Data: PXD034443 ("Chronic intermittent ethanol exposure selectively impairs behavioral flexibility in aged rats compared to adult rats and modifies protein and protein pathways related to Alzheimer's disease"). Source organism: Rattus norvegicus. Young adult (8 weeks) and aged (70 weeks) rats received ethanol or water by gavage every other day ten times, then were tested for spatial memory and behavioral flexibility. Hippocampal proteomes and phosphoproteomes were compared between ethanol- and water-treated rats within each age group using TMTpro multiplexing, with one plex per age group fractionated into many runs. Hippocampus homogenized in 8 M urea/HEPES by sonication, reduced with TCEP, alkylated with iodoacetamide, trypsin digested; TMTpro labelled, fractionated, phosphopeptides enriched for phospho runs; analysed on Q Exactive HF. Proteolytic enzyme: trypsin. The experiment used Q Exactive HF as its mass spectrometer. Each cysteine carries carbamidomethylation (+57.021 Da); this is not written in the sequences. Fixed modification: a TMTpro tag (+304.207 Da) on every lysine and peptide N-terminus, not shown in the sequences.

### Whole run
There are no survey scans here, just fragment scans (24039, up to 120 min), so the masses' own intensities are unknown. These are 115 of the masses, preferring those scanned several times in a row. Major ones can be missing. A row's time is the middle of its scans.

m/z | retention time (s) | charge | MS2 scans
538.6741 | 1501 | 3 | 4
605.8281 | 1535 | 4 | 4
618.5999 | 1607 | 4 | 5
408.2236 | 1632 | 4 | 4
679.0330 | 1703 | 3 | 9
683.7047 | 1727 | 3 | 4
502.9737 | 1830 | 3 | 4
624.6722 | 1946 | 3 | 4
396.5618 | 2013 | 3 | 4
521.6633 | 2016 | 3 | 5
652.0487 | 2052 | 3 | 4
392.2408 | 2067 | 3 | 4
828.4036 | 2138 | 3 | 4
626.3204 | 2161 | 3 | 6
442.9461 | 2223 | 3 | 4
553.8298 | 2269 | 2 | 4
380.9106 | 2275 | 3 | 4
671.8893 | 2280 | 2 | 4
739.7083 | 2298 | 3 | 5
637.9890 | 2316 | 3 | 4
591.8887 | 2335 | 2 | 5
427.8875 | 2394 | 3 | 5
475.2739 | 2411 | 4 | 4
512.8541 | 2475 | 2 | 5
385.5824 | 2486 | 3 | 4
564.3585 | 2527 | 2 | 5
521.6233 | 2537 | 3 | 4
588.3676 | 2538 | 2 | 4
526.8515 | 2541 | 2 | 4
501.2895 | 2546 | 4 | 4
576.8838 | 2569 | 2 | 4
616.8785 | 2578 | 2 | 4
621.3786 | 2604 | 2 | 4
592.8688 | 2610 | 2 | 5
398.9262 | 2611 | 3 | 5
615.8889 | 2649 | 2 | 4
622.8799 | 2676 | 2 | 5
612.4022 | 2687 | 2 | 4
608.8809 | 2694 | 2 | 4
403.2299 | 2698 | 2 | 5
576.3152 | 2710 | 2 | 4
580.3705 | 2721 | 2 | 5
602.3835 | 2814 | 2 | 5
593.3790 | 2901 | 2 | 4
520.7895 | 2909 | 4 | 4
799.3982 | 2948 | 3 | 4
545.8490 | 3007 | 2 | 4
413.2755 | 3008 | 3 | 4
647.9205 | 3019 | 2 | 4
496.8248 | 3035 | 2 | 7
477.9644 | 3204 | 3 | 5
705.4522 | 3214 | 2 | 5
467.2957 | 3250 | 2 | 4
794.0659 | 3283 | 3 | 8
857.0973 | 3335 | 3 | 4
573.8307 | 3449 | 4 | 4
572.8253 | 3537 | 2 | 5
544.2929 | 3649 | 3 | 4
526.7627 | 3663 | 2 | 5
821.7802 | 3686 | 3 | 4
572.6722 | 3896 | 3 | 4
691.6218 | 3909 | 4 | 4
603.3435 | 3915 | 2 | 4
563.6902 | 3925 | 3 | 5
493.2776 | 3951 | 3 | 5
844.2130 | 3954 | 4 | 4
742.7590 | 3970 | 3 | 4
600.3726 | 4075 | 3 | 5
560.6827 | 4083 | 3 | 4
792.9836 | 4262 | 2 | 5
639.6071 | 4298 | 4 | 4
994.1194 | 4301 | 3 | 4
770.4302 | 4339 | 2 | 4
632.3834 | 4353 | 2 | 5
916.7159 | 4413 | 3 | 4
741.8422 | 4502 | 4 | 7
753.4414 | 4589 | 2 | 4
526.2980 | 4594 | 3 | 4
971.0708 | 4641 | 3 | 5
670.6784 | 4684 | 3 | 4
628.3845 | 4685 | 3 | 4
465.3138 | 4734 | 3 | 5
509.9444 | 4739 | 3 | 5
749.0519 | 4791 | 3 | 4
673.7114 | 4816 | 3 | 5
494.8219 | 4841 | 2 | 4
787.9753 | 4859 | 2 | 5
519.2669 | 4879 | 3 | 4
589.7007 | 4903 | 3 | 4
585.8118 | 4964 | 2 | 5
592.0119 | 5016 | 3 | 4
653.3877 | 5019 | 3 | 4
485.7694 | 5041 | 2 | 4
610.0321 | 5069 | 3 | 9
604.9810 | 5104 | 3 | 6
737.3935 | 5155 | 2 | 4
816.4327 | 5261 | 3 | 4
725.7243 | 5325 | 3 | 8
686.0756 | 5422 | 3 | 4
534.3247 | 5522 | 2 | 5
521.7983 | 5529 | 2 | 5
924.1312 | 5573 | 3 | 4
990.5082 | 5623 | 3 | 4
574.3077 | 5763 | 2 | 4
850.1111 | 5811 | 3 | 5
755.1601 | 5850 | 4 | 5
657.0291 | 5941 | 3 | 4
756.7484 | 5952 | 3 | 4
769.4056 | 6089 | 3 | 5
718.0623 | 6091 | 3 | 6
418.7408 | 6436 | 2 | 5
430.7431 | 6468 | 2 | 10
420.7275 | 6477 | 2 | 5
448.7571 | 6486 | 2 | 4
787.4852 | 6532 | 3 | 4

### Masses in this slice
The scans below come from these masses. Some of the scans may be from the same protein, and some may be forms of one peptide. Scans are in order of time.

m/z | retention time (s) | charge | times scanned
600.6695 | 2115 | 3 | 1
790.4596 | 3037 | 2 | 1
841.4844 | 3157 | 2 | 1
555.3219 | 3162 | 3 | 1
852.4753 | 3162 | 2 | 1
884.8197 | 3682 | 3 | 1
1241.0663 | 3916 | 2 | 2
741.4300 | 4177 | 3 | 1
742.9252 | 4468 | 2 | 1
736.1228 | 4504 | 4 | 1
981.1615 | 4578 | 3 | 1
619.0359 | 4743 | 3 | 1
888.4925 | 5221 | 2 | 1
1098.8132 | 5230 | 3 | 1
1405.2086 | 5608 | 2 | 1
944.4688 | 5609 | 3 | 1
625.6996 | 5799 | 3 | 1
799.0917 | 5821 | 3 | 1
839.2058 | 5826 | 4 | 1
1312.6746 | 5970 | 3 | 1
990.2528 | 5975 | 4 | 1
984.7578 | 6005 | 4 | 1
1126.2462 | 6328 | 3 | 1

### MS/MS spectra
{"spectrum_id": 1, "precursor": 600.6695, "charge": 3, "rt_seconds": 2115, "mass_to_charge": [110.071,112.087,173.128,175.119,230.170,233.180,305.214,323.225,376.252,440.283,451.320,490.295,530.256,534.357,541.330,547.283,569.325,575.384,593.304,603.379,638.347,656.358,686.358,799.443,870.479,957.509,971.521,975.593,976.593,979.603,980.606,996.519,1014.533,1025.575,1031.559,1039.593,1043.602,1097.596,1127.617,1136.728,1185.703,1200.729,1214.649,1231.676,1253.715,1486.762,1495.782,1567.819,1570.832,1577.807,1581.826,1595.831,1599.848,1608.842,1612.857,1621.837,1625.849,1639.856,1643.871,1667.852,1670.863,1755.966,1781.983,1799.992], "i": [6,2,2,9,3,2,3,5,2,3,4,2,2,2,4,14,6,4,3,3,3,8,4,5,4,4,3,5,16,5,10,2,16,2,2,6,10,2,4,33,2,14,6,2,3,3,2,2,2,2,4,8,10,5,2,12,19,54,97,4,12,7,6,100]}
Suggested sequence: TYSLGSALRPSTSR
Confidence in the match: 0.90
Source protein: Vimentin (Vim, P31000)
Assigned peaks: 1799.992 [p]; 1014.533 [y10-NH3]; 547.283 [y5]; 175.119 [y1]; 656.358 [b3]; 569.325 [b2]; 1214.649 [y12-NH3]; 799.443 [y7-NH3]; 1608.842 [b13-NH3]; 957.509 [y9-NH3]; 686.358 [y6-NH3]; 870.479 [y8-NH3]; 541.330 [a2]; 1127.617 [y11-NH3]; 638.347 [b3-H2O]; 305.214 [whole tag]; 1253.715 [b9]; 1031.559 [y10]; 1231.676 [y12]; 112.087 [imm. R-NH3]; 530.256 [y5-NH3]

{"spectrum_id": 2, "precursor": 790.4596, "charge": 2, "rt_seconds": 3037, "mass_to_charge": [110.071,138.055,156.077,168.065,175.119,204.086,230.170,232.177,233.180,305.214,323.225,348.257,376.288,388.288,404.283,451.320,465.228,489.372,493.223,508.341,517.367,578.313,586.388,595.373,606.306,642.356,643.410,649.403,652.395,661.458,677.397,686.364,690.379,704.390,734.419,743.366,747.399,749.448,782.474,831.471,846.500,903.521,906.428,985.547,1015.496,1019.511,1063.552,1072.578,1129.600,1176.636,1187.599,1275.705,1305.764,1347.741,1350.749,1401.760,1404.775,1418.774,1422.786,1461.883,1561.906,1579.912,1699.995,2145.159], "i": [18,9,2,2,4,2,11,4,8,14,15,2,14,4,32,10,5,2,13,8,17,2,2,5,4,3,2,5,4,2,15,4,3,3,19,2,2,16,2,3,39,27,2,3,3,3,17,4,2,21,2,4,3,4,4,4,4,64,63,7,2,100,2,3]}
Suggested sequence: VLCGPPGSGK
Confidence in the match: 0.99
Source protein: Cytoplasmic dynein 1 heavy chain 1 (Dync1h1, P38650)
Assigned peaks: 1579.912 [p]; 846.500 [y6]; 404.283 [b1]; 903.521 [y7]; 1176.636 [y9]; 734.419 [b4]; 1063.552 [y8]; 517.367 [b2]; 749.448 [y5]; 677.397 [b3]; 376.288 [a1]; 305.214 [whole tag]; 451.320 [y1]; 508.341 [y2]; 649.403 [a3]; 595.373 [y3]; 1072.578 [b8]; 652.395 [y4]; 985.547 [b7]; 831.471 [b5]; 1129.600 [b9]; 489.372 [a2]

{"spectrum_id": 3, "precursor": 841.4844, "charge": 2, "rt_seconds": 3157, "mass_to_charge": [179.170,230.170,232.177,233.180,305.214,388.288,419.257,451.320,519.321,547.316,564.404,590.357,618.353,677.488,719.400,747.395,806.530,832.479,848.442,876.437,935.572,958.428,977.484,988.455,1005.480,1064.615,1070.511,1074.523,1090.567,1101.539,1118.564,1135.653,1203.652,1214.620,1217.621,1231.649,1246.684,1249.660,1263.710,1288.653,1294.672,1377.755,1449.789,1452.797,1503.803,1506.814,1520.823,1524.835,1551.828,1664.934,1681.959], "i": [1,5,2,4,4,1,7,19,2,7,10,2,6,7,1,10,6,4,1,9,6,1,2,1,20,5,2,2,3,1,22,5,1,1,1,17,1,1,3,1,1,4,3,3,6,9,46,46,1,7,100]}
Suggested sequence: NQAEEELIK
Confidence in the match: 0.99
Source protein: Myc box-dependent-interacting protein 1 (Bin1, O08839)
Assigned peaks: 1681.959 [p]; 1118.564 [b7]; 1005.480 [b6]; 451.320 [y1]; 1231.649 [b8]; 747.395 [b4]; 564.404 [y2]; 876.437 [b5]; 419.257 [b1]; 547.316 [b2]; 677.488 [y3]; 618.353 [b3]; 935.572 [y5]; 806.530 [y4]; 1135.653 [y7]; 1064.615 [y6]; 832.479 [p-H2O++]; 305.214 [whole tag]; 1263.710 [y8]; 1090.567 [a7]; 977.484 [a6]; 519.321 [a2]; 590.357 [a3]; 848.442 [a5]; 1101.539 [b7-NH3]; 719.400 [a4]; 1246.684 [y8-NH3]; 1203.652 [a8]; 988.455 [b6-NH3]; 1214.620 [b8-NH3]

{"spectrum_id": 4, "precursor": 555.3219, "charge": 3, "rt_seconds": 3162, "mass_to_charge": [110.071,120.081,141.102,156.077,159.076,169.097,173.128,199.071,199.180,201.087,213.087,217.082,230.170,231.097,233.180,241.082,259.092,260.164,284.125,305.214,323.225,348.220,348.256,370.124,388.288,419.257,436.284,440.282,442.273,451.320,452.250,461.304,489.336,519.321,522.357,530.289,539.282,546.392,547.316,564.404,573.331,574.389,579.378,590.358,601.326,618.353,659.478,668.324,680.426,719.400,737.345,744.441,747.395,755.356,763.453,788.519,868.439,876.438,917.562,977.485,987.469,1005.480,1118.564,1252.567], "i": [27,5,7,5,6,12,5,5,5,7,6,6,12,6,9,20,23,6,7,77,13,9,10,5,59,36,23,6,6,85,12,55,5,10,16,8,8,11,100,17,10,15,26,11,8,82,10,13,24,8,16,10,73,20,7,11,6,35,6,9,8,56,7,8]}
Suggested sequence: none found

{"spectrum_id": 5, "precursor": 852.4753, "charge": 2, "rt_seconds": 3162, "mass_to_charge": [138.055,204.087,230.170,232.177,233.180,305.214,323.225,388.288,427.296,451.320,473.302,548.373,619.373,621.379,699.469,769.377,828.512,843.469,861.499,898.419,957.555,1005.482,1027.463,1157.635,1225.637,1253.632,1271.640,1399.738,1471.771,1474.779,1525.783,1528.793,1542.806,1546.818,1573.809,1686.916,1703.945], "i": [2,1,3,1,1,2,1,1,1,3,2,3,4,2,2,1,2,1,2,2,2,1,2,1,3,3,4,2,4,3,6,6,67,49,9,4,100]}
Suggested sequence: NQAEEELIK + a sodium ion in place of a proton (+21.982 Da) (site open)
Confidence in the match: 0.40
Other possibilities: something else, probability 0.60
Source protein: Myc box-dependent-interacting protein 1 (Bin1, O08839), if the peptide is right
Assigned peaks: 1703.945 [p]; 451.320 [y1]; 1225.637 [a8]; 1253.632 [b8]; 305.214 [whole tag]; 1027.463 [b6]; 957.555 [y5]; 828.512 [y4]; 843.469 [p-H2O++]; 1157.635 [y7]

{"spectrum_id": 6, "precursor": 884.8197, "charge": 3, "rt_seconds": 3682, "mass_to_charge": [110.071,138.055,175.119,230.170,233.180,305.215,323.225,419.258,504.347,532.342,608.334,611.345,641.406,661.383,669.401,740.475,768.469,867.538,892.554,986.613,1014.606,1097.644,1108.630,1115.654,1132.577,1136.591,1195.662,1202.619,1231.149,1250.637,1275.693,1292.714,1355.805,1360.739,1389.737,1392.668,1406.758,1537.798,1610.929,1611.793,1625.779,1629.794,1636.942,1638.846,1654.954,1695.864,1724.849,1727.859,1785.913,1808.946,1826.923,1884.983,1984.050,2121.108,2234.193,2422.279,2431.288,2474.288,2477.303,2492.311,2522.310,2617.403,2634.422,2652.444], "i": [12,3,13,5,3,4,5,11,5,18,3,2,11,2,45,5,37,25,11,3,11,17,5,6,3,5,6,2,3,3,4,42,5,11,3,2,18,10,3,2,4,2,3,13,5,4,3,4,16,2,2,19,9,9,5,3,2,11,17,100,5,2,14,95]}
Suggested sequence: NLHVVFTMNPSSEGLKDR
Confidence in the match: 0.99
Source protein: Cytoplasmic dynein 1 heavy chain 1 (Dync1h1, P38650)
Assigned peaks: 2652.444 [p]; 669.401 [b3]; 1292.714 [y9]; 768.469 [b4]; 867.538 [b5]; 1884.983 [y14]; 532.342 [b2]; 1406.758 [y10]; 1097.644 [b7-H2O]; 1785.913 [y13]; 175.119 [y1]; 1638.846 [y12]; 110.071 [imm. H]; 892.554 [y5]; 1014.606 [b6]; 641.406 [a3]; 1360.739 [b9]; 419.258 [b1]; 1537.798 [y11]; 1984.050 [y15]; 2121.108 [y16]; 1115.654 [b7]; 1195.662 [y8]; 2234.193 [y17]; 1108.630 [y7]; 740.475 [a4]; 504.347 [a2]; 1275.693 [y9-NH3]; 305.215 [whole tag]; 1389.737 [y10-NH3]; 1231.149 [b17-NH3++]; 986.613 [a6]

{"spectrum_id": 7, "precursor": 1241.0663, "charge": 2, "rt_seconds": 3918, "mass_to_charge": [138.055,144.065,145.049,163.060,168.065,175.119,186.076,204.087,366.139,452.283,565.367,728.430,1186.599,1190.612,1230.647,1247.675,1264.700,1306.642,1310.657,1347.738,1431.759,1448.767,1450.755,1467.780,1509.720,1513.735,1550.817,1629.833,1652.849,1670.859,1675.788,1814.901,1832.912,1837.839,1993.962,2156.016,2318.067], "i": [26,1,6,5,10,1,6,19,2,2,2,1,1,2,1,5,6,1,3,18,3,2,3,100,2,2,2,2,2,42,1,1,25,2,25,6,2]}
Suggested sequence: FLYN(HexNAc2Hex5)FTR
Confidence in the match: 0.90
Source protein: Glutamate carboxypeptidase 2 (Folh1, P70627)
Assigned peaks: 1467.780 [Y1]; 1670.859 [Y2]; 138.055 [HexNAc fragment oxonium]; 1832.912 [Y3]; 204.087 [HexNAc oxonium]; 168.065 [HexNAc-2H2O oxonium]; 1264.700 [Y0]; 186.076 [HexNAc-H2O oxonium]; 452.283 [b1]; 366.139 [HexHexNAc oxonium]; 565.367 [b2]; 144.065 [HexNAc fragment oxonium]; 175.119 [y1]; 728.430 [b3]

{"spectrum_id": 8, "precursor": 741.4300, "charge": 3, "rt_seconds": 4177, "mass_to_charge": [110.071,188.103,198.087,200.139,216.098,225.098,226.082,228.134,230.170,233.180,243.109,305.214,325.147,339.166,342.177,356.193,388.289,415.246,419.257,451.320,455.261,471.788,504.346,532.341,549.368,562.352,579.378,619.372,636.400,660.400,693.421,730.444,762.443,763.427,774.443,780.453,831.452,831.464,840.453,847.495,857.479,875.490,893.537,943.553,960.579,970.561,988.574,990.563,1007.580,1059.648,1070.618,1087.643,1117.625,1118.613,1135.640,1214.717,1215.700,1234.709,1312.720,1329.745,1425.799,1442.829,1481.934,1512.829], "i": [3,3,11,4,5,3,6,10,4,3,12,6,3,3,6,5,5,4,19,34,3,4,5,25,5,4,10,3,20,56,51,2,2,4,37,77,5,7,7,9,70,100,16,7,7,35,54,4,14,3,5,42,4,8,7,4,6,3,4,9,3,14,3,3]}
Suggested sequence: NIQNTLVQNLSGGQK
Confidence in the match: 0.99
Source protein: ATP-binding cassette, subfamily A (ABC1), member 8a (Abca8a, D3ZCF8)
Assigned peaks: 875.490 [b5]; 780.453 [y5]; 857.479 [b5-H2O]; 660.400 [b3]; 988.574 [b6]; 693.421 [y4]; 1087.643 [b7]; 774.443 [b4]; 970.561 [b6-H2O]; 451.320 [y1]; 532.341 [b2]; 636.400 [y3]; 419.257 [b1]; 893.537 [y6]; 1007.580 [y7]; 1442.829 [b10]; 243.109 [int. QN]; 198.087 [int. NT-H2O]; 579.378 [y2]; 228.134 [int. VQ]; 847.495 [a5]; 1329.745 [b9]; 1118.613 [y8-NH3]; 1135.640 [y8]; 960.579 [a6]; 305.214 [whole tag]; 1215.700 [b8]; 342.177 [int. VQN]; 356.193 [int. IQN]; 504.346 [a2]; 1070.618 [b7-NH3]; 216.098 [int. NT]; 200.139 [int. VQ-CO]; 1117.625 [y8-H2O]; 1312.720 [b9-NH3]; 763.427 [y5-NH3]; 562.352 [y2-NH3]; 455.261 [int. LVQN]; 1059.648 [a7]; 619.372 [y3-NH3]; 1512.829 [b11-NH3]; 1425.799 [b10-NH3]; 1234.709 [y9]; 188.103 [int. NT-CO]; 762.443 [y5-H2O]

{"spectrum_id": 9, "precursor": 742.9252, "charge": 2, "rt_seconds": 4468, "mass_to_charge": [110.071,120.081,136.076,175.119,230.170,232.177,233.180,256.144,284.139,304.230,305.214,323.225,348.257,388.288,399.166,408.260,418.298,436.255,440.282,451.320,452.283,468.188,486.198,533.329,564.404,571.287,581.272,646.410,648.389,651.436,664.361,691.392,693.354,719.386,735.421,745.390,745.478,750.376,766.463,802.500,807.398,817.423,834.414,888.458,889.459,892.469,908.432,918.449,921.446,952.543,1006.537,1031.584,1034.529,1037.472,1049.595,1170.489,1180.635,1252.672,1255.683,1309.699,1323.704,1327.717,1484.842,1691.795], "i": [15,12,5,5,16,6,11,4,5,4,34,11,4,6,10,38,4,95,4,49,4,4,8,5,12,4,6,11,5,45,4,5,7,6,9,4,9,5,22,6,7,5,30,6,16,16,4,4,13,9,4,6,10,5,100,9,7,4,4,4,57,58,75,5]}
Suggested sequence: MPWDSIK
Confidence in the match: 0.99
Source protein: Endoplasmic reticulum metallopeptidase 1 (Ermp1, Q6UPR8)
Assigned peaks: 1049.595 [y6]; 436.255 [b1]; 1484.842 [p]; 451.320 [y1]; 651.436 [y3]; 408.260 [a1]; 305.214 [whole tag]; 834.414 [b4]; 766.463 [y4]; 921.446 [b5]; 564.404 [y2]; 399.166 [int. PWD]; 1034.529 [b6]; 952.543 [y5]; 486.198 [int. PWDS]; 1031.584 [y6-H2O]; 719.386 [b3]; 284.139 [int. PW]; 691.392 [a3]; 1006.537 [a6]; 256.144 [int. PW-CO]

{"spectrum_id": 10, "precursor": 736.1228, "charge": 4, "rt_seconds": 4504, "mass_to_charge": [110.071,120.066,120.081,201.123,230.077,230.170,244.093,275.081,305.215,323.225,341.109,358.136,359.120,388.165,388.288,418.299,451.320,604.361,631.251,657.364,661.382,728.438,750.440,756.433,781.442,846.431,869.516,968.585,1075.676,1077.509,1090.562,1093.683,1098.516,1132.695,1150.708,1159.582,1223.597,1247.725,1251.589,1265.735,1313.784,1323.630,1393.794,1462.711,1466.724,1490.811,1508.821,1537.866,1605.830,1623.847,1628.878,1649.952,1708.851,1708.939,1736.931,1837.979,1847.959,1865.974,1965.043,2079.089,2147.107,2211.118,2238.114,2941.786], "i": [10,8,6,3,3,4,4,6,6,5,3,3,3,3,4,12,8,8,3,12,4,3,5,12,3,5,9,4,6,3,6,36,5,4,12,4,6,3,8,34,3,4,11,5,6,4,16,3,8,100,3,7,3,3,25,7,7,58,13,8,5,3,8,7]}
Suggested sequence: LEGGKGDQDDLEVNCLQN(deam)NLT
Confidence in the match: 0.40
Other possibilities: LEGGKGDQDDLEVNCLQNN(deam)LT, probability 0.35; LEGGKGDQDDLEVNCLQ(deam)NNLT, probability 0.10; something else, probability 0.15
Source protein: Chondroitin sulfate proteoglycan 5 (Cspg5, Q9ERQ6)
Assigned peaks for the first candidate: 1623.847 [b10]; 1865.974 [b12]; 1093.683 [b5]; 1265.735 [b7]; 1736.931 [b11]; 1508.821 [b9]; 1965.043 [b13]; 1150.708 [b6]; 418.299 [b1]; 1393.794 [b8]; 604.361 [b3]; 1605.830 [b10-H2O]; 2079.089 [b14]; 120.066 [y1]; 1847.959 [b12-H2O]; 1837.979 [a12]; 275.081 [int. NC]; 1075.676 [b5-H2O]; 305.215 [whole tag]; 1490.811 [b9-H2O]; 244.093 [int. DQ]; 1132.695 [b6-H2O]; 661.382 [b4]; 230.077 [int. N(deam)N]; 388.165 [int. NCL]; 1247.725 [b7-H2O]; 359.120 [int. DQD]; 358.136 [int. QN(deam)N]; 1708.939 [a11]

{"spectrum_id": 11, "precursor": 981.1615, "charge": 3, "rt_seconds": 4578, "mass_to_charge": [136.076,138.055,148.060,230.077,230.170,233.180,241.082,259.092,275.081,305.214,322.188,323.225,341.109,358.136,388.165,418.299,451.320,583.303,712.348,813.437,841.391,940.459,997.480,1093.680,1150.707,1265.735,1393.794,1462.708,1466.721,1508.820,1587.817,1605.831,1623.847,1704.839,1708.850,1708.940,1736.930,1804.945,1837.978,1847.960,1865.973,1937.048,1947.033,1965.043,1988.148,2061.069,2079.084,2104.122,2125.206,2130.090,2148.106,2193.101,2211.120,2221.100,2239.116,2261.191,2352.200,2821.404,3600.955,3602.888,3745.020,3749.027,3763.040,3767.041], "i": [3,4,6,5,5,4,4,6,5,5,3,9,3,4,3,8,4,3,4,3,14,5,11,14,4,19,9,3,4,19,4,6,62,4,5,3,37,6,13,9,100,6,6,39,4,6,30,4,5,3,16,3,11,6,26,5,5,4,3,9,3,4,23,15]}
Suggested sequence: LEGGKGDQDDLEVNCLQN(deam)NLT
Confidence in the match: 0.50
Other possibilities: LEGGKGDQDDLEVNCLQNN(deam)LT, probability 0.30; LEGGKGDQDDLEVNCLQ(deam)NNLT, probability 0.10
Source protein: Chondroitin sulfate proteoglycan 5 (Cspg5, Q9ERQ6)
Assigned peaks for the first candidate: 1865.973 [b12]; 1623.847 [b10]; 1965.043 [b13]; 1736.930 [b11]; 2079.084 [b14]; 2239.116 [b15]; 1265.735 [b7]; 1508.820 [b9]; 1093.680 [b5]; 1837.978 [a12]; 2211.120 [a15]; 1393.794 [b8]; 1847.960 [b12-H2O]; 418.299 [b1]; 1937.048 [a13]; 2061.069 [b14-H2O]; 1605.831 [b10-H2O]; 2221.100 [b15-H2O]; 1947.033 [b13-H2O]; 275.081 [int. NC]; 230.077 [int. N(deam)N]; 305.214 [whole tag]; 2352.200 [b16]; 358.136 [int. QN(deam)N]; 1150.707 [b6]; 388.165 [int. NCL]; 1708.940 [a11]

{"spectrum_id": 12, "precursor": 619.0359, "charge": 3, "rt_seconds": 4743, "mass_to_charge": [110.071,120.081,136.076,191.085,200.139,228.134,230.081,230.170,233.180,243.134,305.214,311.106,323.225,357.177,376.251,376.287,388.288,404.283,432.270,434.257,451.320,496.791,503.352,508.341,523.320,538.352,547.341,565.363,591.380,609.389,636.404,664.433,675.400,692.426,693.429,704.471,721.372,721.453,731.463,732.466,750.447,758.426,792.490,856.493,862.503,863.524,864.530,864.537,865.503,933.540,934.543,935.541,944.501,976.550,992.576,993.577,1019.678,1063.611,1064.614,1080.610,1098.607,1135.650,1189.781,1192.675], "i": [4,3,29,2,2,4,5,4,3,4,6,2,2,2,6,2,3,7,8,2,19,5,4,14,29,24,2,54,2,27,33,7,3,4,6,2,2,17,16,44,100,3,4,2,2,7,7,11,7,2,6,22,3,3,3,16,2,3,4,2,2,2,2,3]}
Suggested sequence: AFINLEAAGVGGK
Confidence in the match: 0.99
Source protein: Endoplasmic reticulum metallopeptidase 1 (Ermp1, Q6UPR8)
Assigned peaks: 750.447 [b4]; 565.363 [y3]; 636.404 [b3]; 523.320 [b2]; 451.320 [y1]; 721.453 [y5]; 508.341 [y2]; 432.270 [y7++]; 864.530 [b5 M+1]; 863.524 [b5]; 664.433 [y4]; 376.251 [b1]; 305.214 [whole tag]; 496.791 [y8++]; 243.134 [int. LE]; 792.490 [y6]; 228.134 [int. IN]; 120.081 [imm. F]; 1063.611 [b7]; 992.576 [b6]; 357.177 [int. NLE]; 200.139 [int. IN-CO]

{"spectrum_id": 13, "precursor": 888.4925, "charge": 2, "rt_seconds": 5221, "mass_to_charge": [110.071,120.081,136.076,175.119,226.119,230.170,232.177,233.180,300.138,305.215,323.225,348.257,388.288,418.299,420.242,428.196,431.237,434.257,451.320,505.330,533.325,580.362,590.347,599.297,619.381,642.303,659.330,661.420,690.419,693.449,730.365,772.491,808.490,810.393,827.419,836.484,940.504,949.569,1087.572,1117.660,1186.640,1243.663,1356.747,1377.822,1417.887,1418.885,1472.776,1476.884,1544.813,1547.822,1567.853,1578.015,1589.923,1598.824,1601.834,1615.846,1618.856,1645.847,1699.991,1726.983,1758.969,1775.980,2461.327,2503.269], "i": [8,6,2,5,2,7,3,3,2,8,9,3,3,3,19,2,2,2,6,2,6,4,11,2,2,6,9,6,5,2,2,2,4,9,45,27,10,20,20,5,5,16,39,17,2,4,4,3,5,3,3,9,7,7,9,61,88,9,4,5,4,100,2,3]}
Suggested sequence: DLGVFIPAPMAQGR
Confidence in the match: 0.99
Source protein: Eukaryotic translation initiation factor 4 gamma 2 (Eif4g2, A0ABZ3NNC4)
Assigned peaks: 1775.980 [p]; 827.419 [y8]; 1356.747 [y13]; 836.484 [b5]; 949.569 [b6]; 1087.572 [y10]; 420.242 [b1]; 1243.663 [y12]; 590.347 [b3]; 940.504 [y9]; 810.393 [y8-NH3]; 659.330 [y6]; 305.215 [whole tag]; 533.325 [b2]; 120.081 [imm. F]; 642.303 [y6-NH3]; 1186.640 [y11]; 175.119 [y1]; 1117.660 [b8]; 808.490 [a5]; 730.365 [y7]; 428.196 [int. PMAQ]; 300.138 [int. APM]; 505.330 [a2]; 431.237 [y4]

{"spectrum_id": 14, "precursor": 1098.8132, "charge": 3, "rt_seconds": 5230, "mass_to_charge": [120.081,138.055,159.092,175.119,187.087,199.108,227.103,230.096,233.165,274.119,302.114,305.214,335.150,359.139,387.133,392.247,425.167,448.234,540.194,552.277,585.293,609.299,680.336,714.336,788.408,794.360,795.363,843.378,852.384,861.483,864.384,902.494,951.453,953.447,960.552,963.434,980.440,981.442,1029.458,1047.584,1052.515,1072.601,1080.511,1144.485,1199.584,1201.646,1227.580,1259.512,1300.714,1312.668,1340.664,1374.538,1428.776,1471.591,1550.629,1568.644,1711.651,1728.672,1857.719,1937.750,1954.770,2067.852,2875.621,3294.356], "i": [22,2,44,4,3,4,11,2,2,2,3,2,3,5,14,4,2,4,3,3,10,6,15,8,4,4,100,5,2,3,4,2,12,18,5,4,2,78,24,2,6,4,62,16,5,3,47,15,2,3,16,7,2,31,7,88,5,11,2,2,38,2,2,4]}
Suggested sequence: SCGADWVFIPECPPDDDWEEHLCR
Confidence in the match: 0.99
Source protein: ATP-dependent 6-phosphofructokinase, muscle type (Pfkm, P47858)
Assigned peaks: 795.363 [b5]; 1568.644 [y12]; 981.442 [b6]; 1080.511 [b7]; 1227.580 [b8]; 159.092 [imm. W]; 1954.770 [y15]; 1471.591 [y11]; 1029.458 [y7]; 120.081 [imm. F]; 953.447 [a6]; 1144.485 [y8]; 1340.664 [b9]; 680.336 [b4]; 1259.512 [y9]; 387.133 [int. PEC]; 1728.672 [y13]; 227.103 [int. PE]; 585.293 [y4]; 714.336 [y5]; 1374.538 [y10]; 1550.629 [y12-H2O]; 609.299 [b3]; 1052.515 [a7]; 1711.651 [y13-NH3]; 1199.584 [a8]; 843.378 [y6]; 963.434 [b6-H2O]; 199.108 [int. PE-CO]; 175.119 [y1]; 448.234 [y3]; 392.247 [b1]; 335.150 [y2]; 552.277 [b2]; 540.194 [int. PPDDD]; 302.114 [int. DW]; 1312.668 [a9]; 1857.719 [y14]; 1937.750 [y15-NH3]; 305.214 [whole tag]; 274.119 [int. DW-CO]; 425.167 [int. PPDD]; 2067.852 [y16]

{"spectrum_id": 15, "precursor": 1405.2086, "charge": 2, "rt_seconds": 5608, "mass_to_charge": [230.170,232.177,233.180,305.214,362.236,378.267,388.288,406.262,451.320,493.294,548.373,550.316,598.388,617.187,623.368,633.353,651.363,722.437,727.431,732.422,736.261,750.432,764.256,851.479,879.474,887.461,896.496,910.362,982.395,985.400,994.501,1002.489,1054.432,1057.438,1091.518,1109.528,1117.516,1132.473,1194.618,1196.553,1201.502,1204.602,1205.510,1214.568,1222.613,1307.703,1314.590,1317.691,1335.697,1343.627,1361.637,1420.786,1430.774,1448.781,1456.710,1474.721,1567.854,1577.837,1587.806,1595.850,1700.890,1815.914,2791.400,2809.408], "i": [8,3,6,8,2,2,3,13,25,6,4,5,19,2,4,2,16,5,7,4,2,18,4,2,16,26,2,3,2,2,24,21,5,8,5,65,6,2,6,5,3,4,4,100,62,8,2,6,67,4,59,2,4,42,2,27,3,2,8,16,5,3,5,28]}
Suggested sequence: TSGTVEDDLIIFPDDCEFK
Confidence in the match: 0.99
Source protein: Proteasomal ubiquitin receptor ADRM1 (Adrm1, Q9JMB5)
Assigned peaks: 1214.568 [y7]; 1335.697 [b10]; 1109.528 [b8]; 1222.613 [b9]; 1361.637 [y8]; 1448.781 [b11]; 2809.408 [p]; 1474.721 [y9]; 887.461 [y4]; 451.320 [y1]; 994.501 [b7]; 1002.489 [y5]; 598.388 [y2]; 750.432 [b5]; 879.474 [b6]; 1595.850 [b12]; 651.363 [b4]; 406.262 [b1]; 305.214 [whole tag]; 1587.806 [y10]; 1307.703 [a10]; 727.431 [y3]; 493.294 [b2]; 1194.618 [a9]; 1317.691 [b10-H2O]; 1117.516 [y6]; 1196.553 [y7-H2O]; 1700.890 [y11]; 550.316 [b3]; 722.437 [a5]; 1091.518 [b8-H2O]; 1430.774 [b11-H2O]; 764.256 [int. PDDCEF]; 1343.627 [y8-H2O]; 1204.602 [b9-H2O]; 623.368 [a4]; 732.422 [b5-H2O]; 1815.914 [y12]; 1567.854 [a12]; 617.187 [int. PDDCE]; 1420.786 [a11]; 1577.837 [b12-H2O]; 633.353 [b4-H2O]; 851.479 [a6]; 1456.710 [y9-H2O]; 378.267 [a1]

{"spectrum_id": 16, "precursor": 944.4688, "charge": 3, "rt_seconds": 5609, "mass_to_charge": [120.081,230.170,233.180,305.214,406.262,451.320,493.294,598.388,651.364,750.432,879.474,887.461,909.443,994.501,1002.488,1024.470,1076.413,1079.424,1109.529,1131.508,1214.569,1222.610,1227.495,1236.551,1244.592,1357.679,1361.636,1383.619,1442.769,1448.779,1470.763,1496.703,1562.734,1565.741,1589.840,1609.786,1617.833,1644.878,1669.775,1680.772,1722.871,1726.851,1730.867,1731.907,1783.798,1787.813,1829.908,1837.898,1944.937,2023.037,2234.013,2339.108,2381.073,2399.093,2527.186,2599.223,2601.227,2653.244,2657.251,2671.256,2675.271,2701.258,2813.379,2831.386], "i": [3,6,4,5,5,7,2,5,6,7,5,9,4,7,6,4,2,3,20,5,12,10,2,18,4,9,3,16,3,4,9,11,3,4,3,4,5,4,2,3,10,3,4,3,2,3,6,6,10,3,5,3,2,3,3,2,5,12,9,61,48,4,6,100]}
Relative to scan 15, the neutral mass is about 21.98 Da heavier. Shared peaks include that scan's b7, b8, b9, b11, y1, y2, y4 and y5. Moved by the same mass: that scan's y7 to 1236.551, y8 to 1383.619, y9 to 1496.703, y10 to 1609.786, y11 to 1722.871.
Suggested sequence: TSGTVEDDLIIFPDDCEFK with a sodium ion in place of a proton (+21.982 Da) (unlocalised)
Confidence in the match: 0.90
Source protein: Proteasomal ubiquitin receptor ADRM1 (Adrm1, Q9JMB5)
Assigned peaks: 2831.386 [p]; 1109.529 [b8]; 1236.551 [y7]; 1383.619 [y8]; 1496.703 [y9]; 1944.937 [b15]; 1222.610 [b9]; 1722.871 [y11]; 887.461 [y4]; 451.320 [y1]; 750.432 [b5]; 994.501 [b7]; 1837.898 [y12]; 1829.908 [b14]; 1002.488 [y5]; 651.364 [b4]; 598.388 [y2]; 305.214 [whole tag]; 2234.013 [b17]; 406.262 [b1]; 879.474 [b6]; 1609.786 [y10]; 1448.779 [b11]; 120.081 [imm. F]; 2339.108 [y17]; 2381.073 [b18]; 493.294 [b2]

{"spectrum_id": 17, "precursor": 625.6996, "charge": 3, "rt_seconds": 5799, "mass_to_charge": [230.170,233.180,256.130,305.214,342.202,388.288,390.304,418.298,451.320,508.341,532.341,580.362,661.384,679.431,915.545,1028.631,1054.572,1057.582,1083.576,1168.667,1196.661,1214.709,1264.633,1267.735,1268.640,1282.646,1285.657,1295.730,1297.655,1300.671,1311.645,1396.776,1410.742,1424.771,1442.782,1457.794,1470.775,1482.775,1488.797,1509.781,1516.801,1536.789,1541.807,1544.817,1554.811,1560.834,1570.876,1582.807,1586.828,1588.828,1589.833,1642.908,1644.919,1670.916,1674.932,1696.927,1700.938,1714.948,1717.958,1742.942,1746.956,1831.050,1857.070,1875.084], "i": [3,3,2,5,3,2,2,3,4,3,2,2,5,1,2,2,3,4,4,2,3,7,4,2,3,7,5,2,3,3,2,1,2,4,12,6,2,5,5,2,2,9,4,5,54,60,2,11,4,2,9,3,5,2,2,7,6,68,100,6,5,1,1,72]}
Suggested sequence: unknown

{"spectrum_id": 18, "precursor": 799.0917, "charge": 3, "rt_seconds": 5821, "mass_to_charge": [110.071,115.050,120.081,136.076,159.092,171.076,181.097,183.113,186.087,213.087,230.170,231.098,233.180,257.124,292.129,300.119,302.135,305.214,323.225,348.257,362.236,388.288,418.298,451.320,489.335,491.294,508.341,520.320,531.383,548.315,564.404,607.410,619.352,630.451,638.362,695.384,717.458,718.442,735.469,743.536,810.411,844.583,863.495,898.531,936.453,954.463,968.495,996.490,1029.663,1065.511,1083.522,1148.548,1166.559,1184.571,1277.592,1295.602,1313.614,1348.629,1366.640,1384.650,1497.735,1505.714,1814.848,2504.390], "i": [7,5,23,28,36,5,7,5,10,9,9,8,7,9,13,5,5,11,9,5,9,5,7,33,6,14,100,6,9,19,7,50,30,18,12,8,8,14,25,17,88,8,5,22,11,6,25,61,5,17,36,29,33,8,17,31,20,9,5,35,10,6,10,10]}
Suggested sequence: WFGDWSTEALYQVGK
Confidence in the match: 0.99
Source protein: Cytoplasmic dynein 1 heavy chain 1 (Dync1h1, P38650)
Assigned peaks: 508.341 [y2]; 810.411 [b4]; 996.490 [b5]; 607.410 [y3]; 1083.522 [b6]; 159.092 [imm. W]; 1384.650 [b9]; 451.320 [y1]; 1166.559 [b7-H2O]; 1295.602 [b8-H2O]; 136.076 [imm. Y]; 968.495 [a5]; 735.469 [y4]; 120.081 [imm. F]; 898.531 [y5]; 1313.614 [b8]; 1065.511 [b6-H2O]; 491.294 [b1]; 718.442 [y4-NH3]; 292.129 [int. YQ]; 638.362 [b2]; 305.214 [whole tag]; 1497.735 [b10]; 213.087 [int. TE-H2O]; 1184.571 [b7]; 231.098 [int. TE]; 717.458 [y4-H2O]; 695.384 [b3]; 1366.640 [b9-H2O]; 302.135 [int. TEA]

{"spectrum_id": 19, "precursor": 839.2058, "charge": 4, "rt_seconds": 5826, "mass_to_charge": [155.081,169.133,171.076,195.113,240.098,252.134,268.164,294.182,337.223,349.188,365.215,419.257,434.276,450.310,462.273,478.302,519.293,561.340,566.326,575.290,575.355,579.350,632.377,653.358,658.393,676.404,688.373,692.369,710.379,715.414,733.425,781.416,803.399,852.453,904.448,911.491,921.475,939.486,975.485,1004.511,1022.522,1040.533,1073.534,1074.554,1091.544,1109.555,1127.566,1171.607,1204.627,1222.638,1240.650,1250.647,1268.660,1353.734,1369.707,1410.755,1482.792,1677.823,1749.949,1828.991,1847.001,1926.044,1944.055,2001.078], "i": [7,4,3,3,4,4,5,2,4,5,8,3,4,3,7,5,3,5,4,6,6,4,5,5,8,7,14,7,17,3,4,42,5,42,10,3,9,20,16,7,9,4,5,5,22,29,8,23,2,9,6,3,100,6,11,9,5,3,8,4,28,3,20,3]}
Suggested sequence: NFSGAASTSLLGPPPGLLTPPVATDLSQNAR
Confidence in the match: 0.99
Source protein: Cell cycle and apoptosis regulator 2 (Ccar2, F1LM55)
Assigned peaks: 1268.660 [y12]; 852.453 [b6]; 781.416 [b5]; 1109.555 [b9-H2O]; 1847.001 [y18]; 1171.607 [y11]; 939.486 [b7]; 1944.055 [y19]; 710.379 [b4]; 975.485 [y9]; 688.373 [y6]; 1369.707 [y13]; 904.448 [y8]; 1222.638 [b10-H2O]; 1410.755 [b12]; 921.475 [b7-H2O]; 1022.522 [b8-H2O]; 1127.566 [b9]; 1749.949 [y17]; 692.369 [b4-H2O]; 155.081 [int. GP]; 462.273 [int. PPPGL]; 575.290 [y5]; 1240.650 [b10]; 575.355 [int. PPPGLL]; 1353.734 [b11]; 653.358 [b3]; 1074.554 [y10]; 1482.792 [y14]; 803.399 [y7]; 478.302 [int. PPGLL]; 268.164 [int. LGP]; 349.188 [int. GPPP]; 579.350 [int. PPGLLT]; 1828.991 [y18-H2O]; 252.134 [int. GPP]; 1040.533 [b8]; 566.326 [b2]; 2001.078 [y20]; 1250.647 [y12-H2O]; 195.113 [int. PP]; 1926.044 [y19-H2O]; 911.491 [a7]; 419.257 [b1]; 294.182 [int. PPV]

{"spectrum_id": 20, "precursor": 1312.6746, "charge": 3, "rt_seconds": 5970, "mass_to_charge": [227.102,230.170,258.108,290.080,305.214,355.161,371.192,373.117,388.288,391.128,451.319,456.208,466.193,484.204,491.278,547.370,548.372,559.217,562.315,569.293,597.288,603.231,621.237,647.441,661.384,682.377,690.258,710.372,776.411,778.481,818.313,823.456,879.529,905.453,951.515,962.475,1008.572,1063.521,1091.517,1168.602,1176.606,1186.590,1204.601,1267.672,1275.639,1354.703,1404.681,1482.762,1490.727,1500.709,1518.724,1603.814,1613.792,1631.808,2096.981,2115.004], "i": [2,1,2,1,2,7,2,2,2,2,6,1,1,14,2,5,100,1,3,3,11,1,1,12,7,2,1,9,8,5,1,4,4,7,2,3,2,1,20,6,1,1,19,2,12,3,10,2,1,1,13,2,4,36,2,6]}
Suggested sequence: GEAVDEGEIAENLPEQEILIQSVCETMVPK
Confidence in the match: 0.99
Source protein: a variant or close relative of Cytoplasmic dynein 1 heavy chain 1 (Dync1h1, P38650)
Assigned peaks: 548.372 [y2]; 1631.808 [b13]; 1091.517 [b8]; 1204.601 [b9]; 484.204 [int. PEQE]; 1518.724 [b12]; 647.441 [y3]; 1275.639 [b10]; 597.288 [int. PEQEI]; 1404.681 [b11]; 710.372 [int. PEQEIL]; 776.411 [b5]; 661.384 [b4]; 905.453 [b6]; 355.161 [int. PEQ]; 2115.004 [b17]; 451.319 [y1]; 1168.602 [y7]; 778.481 [y4]; 879.529 [y5]; 1613.792 [b13-H2O]; 962.475 [b7]; 1354.703 [y9]; 562.315 [b3]; 1482.762 [y10]; 2096.981 [b17-H2O]; 1008.572 [y6]; 373.117 [int. CET-H2O]; 1603.814 [a13]; 491.278 [b2]; 227.102 [int. PE]; 391.128 [int. CET]; 258.108 [int. EQ]; 305.214 [whole tag]; 1267.672 [y8]; 371.192 [int. QEI]; 1063.521 [a8]; 1176.606 [a9]; 1500.709 [b12-H2O]; 290.080 [int. CE]; 1490.727 [a12]; 1186.590 [b9-H2O]

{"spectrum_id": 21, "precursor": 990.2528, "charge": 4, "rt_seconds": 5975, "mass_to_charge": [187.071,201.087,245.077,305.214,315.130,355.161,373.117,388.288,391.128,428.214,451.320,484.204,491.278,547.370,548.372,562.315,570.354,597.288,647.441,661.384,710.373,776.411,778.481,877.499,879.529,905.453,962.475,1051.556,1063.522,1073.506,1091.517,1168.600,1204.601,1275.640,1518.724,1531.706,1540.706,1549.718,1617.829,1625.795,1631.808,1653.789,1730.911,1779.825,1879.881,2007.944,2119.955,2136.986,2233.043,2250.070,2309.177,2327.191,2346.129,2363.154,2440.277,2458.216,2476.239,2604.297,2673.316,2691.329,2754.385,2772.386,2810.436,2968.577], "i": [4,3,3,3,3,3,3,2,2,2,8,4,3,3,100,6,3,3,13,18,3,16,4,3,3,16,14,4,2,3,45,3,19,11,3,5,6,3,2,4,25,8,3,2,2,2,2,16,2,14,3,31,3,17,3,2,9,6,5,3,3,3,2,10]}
Relative to scan 20, the neutral mass is about 21.98 Da heavier. Shared peaks include scan 20's b12, b13, y1, y2, y3, y4, y5 and y7. Shifted by that mass: that scan's b17 to 2136.986.
Suggested sequence: GEAVDEGEIAENLPEQEILIQSVCETMVPK with a sodium ion in place of a proton (+21.982 Da); the site is not settled
Confidence in the match: 0.90
Source protein: a variant or close relative of Cytoplasmic dynein 1 heavy chain 1 (Dync1h1, P38650)
Assigned peaks: 548.372 [y2]; 1091.517 [b8]; 2327.191 [y17]; 1631.808 [b13]; 1204.601 [b9]; 661.384 [b4]; 2363.154 [b19]; 2136.986 [b17]; 776.411 [b5]; 905.453 [b6]; 962.475 [b7]; 2250.070 [b18]; 647.441 [y3]; 1275.640 [b10]; 2476.239 [b20]; 451.320 [y1]; 562.315 [b3]; 2604.297 [b21]; 2673.316 [b22-H2O]; 778.481 [y4]; 187.071 [int. EG]; 2691.329 [b22]; 2346.129 [b19-NH3]; 879.529 [y5]; 373.117 [int. CET-H2O]; 1518.724 [b12]; 2754.385 [y21]; 315.130 [int. AEN]; 2772.386 [b23-H2O]; 245.077 [int. DE]; 1073.506 [b8-H2O]; 2309.177 [y17-H2O]; 305.214 [whole tag]; 1168.600 [y7]; 201.087 [int. EA]; 491.278 [b2]; 2440.277 [y18]; 2233.043 [b18-NH3]; 428.214 [int. IAEN]; 391.128 [int. CET]; 2007.944 [b16]; 1063.522 [a8]; 1879.881 [b15]; 2119.955 [b17-NH3]; 2458.216 [b20-H2O]

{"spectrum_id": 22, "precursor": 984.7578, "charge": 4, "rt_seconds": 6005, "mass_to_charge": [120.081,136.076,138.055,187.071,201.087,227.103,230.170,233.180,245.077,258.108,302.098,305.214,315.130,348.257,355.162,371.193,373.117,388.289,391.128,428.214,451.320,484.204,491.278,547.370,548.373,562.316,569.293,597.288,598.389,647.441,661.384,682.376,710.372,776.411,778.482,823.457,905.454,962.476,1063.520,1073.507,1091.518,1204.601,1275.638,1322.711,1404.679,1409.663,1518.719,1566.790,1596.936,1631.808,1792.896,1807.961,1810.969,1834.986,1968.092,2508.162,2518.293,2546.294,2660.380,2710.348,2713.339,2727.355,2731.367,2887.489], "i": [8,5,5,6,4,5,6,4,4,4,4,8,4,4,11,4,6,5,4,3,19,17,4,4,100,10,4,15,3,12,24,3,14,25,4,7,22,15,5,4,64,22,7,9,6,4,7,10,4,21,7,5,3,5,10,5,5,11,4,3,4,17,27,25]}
The same neutral mass as scan 20, at another charge. The peaks in common include that scan's b10, b11, b12, b13, y1, y2, y3 and y4.
Suggested sequence: GEAVDEGEIAENLPEQEILIQSVCETMVPK
Confidence in the match: 0.99
Source protein: a variant or close relative of Cytoplasmic dynein 1 heavy chain 1 (Dync1h1, P38650)
Assigned peaks: 548.373 [y2]; 1091.518 [b8]; 776.411 [b5]; 661.384 [b4]; 905.454 [b6]; 1204.601 [b9]; 1631.808 [b13]; 451.320 [y1]; 484.204 [int. PEQE]; 962.476 [b7]; 597.288 [int. PEQEI]; 710.372 [int. PEQEIL]; 647.441 [y3]; 355.162 [int. PEQ]; 562.316 [b3]; 305.214 [whole tag]; 1518.719 [b12]; 1275.638 [b10]; 373.117 [int. CET-H2O]; 187.071 [int. EG]; 1404.679 [b11]; 1063.520 [a8]; 227.103 [int. PE]; 491.278 [b2]; 245.077 [int. DE]; 201.087 [int. EA]; 258.108 [int. EQ]; 315.130 [int. AEN]; 778.482 [y4]; 371.193 [int. QEI]; 1073.507 [b8-H2O]; 391.128 [int. CET]; 302.098 [int. DEG]; 428.214 [int. IAEN]

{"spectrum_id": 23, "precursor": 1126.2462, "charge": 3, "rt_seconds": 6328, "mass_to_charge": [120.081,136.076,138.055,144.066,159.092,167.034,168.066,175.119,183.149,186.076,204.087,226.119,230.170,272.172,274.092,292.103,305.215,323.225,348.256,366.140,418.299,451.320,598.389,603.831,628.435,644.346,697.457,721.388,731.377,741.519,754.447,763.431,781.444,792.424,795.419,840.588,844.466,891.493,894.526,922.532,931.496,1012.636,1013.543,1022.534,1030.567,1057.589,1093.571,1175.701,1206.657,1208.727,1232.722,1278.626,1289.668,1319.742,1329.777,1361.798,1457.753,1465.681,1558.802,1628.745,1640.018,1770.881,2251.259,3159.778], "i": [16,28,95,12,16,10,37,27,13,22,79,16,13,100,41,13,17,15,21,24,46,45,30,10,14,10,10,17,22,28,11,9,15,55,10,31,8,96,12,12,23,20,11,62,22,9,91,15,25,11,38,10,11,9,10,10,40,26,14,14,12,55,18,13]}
Suggested sequence: MGVEAVMALLEGTPDTPACVVSLSGNQAVR
Confidence in the match: 0.99
Source protein: a variant or close relative of ATP-dependent 6-phosphofructokinase, muscle type (Pfkm, P47858)
Assigned peaks: 891.493 [b6]; 1093.571 [b8]; 1022.534 [b7]; 1770.881 [y17]; 792.424 [b5]; 1457.753 [y14]; 175.119 [y1]; 1206.657 [b9]; 931.496 [y9]; 731.377 [y7]; 1030.567 [y10]; 305.215 [whole tag]; 721.388 [b4]; 1558.802 [y15]; 1289.668 [y12]; 1013.543 [y10-NH3]; 644.346 [y6]; 1319.742 [b10]; 844.466 [y8]

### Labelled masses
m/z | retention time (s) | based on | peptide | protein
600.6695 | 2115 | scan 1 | TYSLGSALRPSTSR | Vim
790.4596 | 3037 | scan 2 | VLCGPPGSGK | Dync1h1
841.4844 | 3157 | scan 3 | NQAEEELIK | Bin1
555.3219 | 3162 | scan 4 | unassigned | -
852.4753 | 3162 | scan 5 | NQAEEELIK plus a sodium ion in place of a proton (+21.982 Da), site not determined (only a guess) | Bin1, if the peptide is right
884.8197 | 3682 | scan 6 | NLHVVFTMNPSSEGLKDR | Dync1h1
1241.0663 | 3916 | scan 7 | FLYN(HexNAc2Hex5)FTR | Folh1
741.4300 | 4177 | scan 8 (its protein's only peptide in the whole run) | NIQNTLVQNLSGGQK | Abca8a (rests on one peptide)
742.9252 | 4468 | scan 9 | MPWDSIK | Ermp1
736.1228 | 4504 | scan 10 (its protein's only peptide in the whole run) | LEGGKGDQDDLEVNCLQN(deam)NLT (uncertain) | Cspg5 (rests on one peptide)
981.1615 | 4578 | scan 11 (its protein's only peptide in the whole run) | LEGGKGDQDDLEVNCLQN(deam)NLT (uncertain) | Cspg5 (rests on one peptide)
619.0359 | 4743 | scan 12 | AFINLEAAGVGGK | Ermp1
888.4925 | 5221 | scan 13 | DLGVFIPAPMAQGR | Eif4g2
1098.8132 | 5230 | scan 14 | SCGADWVFIPECPPDDDWEEHLCR | Pfkm
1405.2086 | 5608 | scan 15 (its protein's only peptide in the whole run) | TSGTVEDDLIIFPDDCEFK | Adrm1 (rests on one peptide)
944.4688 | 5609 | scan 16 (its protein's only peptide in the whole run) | TSGTVEDDLIIFPDDCEFK plus a sodium ion in place of a proton (+21.982 Da), site not determined | Adrm1 (rests on one peptide)
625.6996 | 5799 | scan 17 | unassigned | -
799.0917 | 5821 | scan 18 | WFGDWSTEALYQVGK | Dync1h1
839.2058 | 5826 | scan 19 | NFSGAASTSLLGPPPGLLTPPVATDLSQNAR | Ccar2
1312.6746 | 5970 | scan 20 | GEAVDEGEIAENLPEQEILIQSVCETMVPK | a variant or close relative of Dync1h1
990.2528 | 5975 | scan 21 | GEAVDEGEIAENLPEQEILIQSVCETMVPK, carrying a sodium ion in place of a proton (+21.982 Da) at an undetermined site | a variant or close relative of Dync1h1
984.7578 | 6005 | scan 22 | GEAVDEGEIAENLPEQEILIQSVCETMVPK | a variant or close relative of Dync1h1
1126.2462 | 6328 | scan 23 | MGVEAVMALLEGTPDTPACVVSLSGNQAVR | a variant or close relative of Pfkm

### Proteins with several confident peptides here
- Scans 2, 6, 18, 20, 21 and 22: 4 peptides of Cytoplasmic dynein 1 heavy chain 1 (Dync1h1, P38650) or of its close relatives.
- Scans 9 and 12: 2 peptides of Endoplasmic reticulum metallopeptidase 1 (Ermp1, Q6UPR8). These scans cover residues 267-279 and 777-783 of its 898 residues.
- Scans 14 and 23: 2 peptides of ATP-dependent 6-phosphofructokinase, muscle type (Pfkm, P47858) or of its close relatives.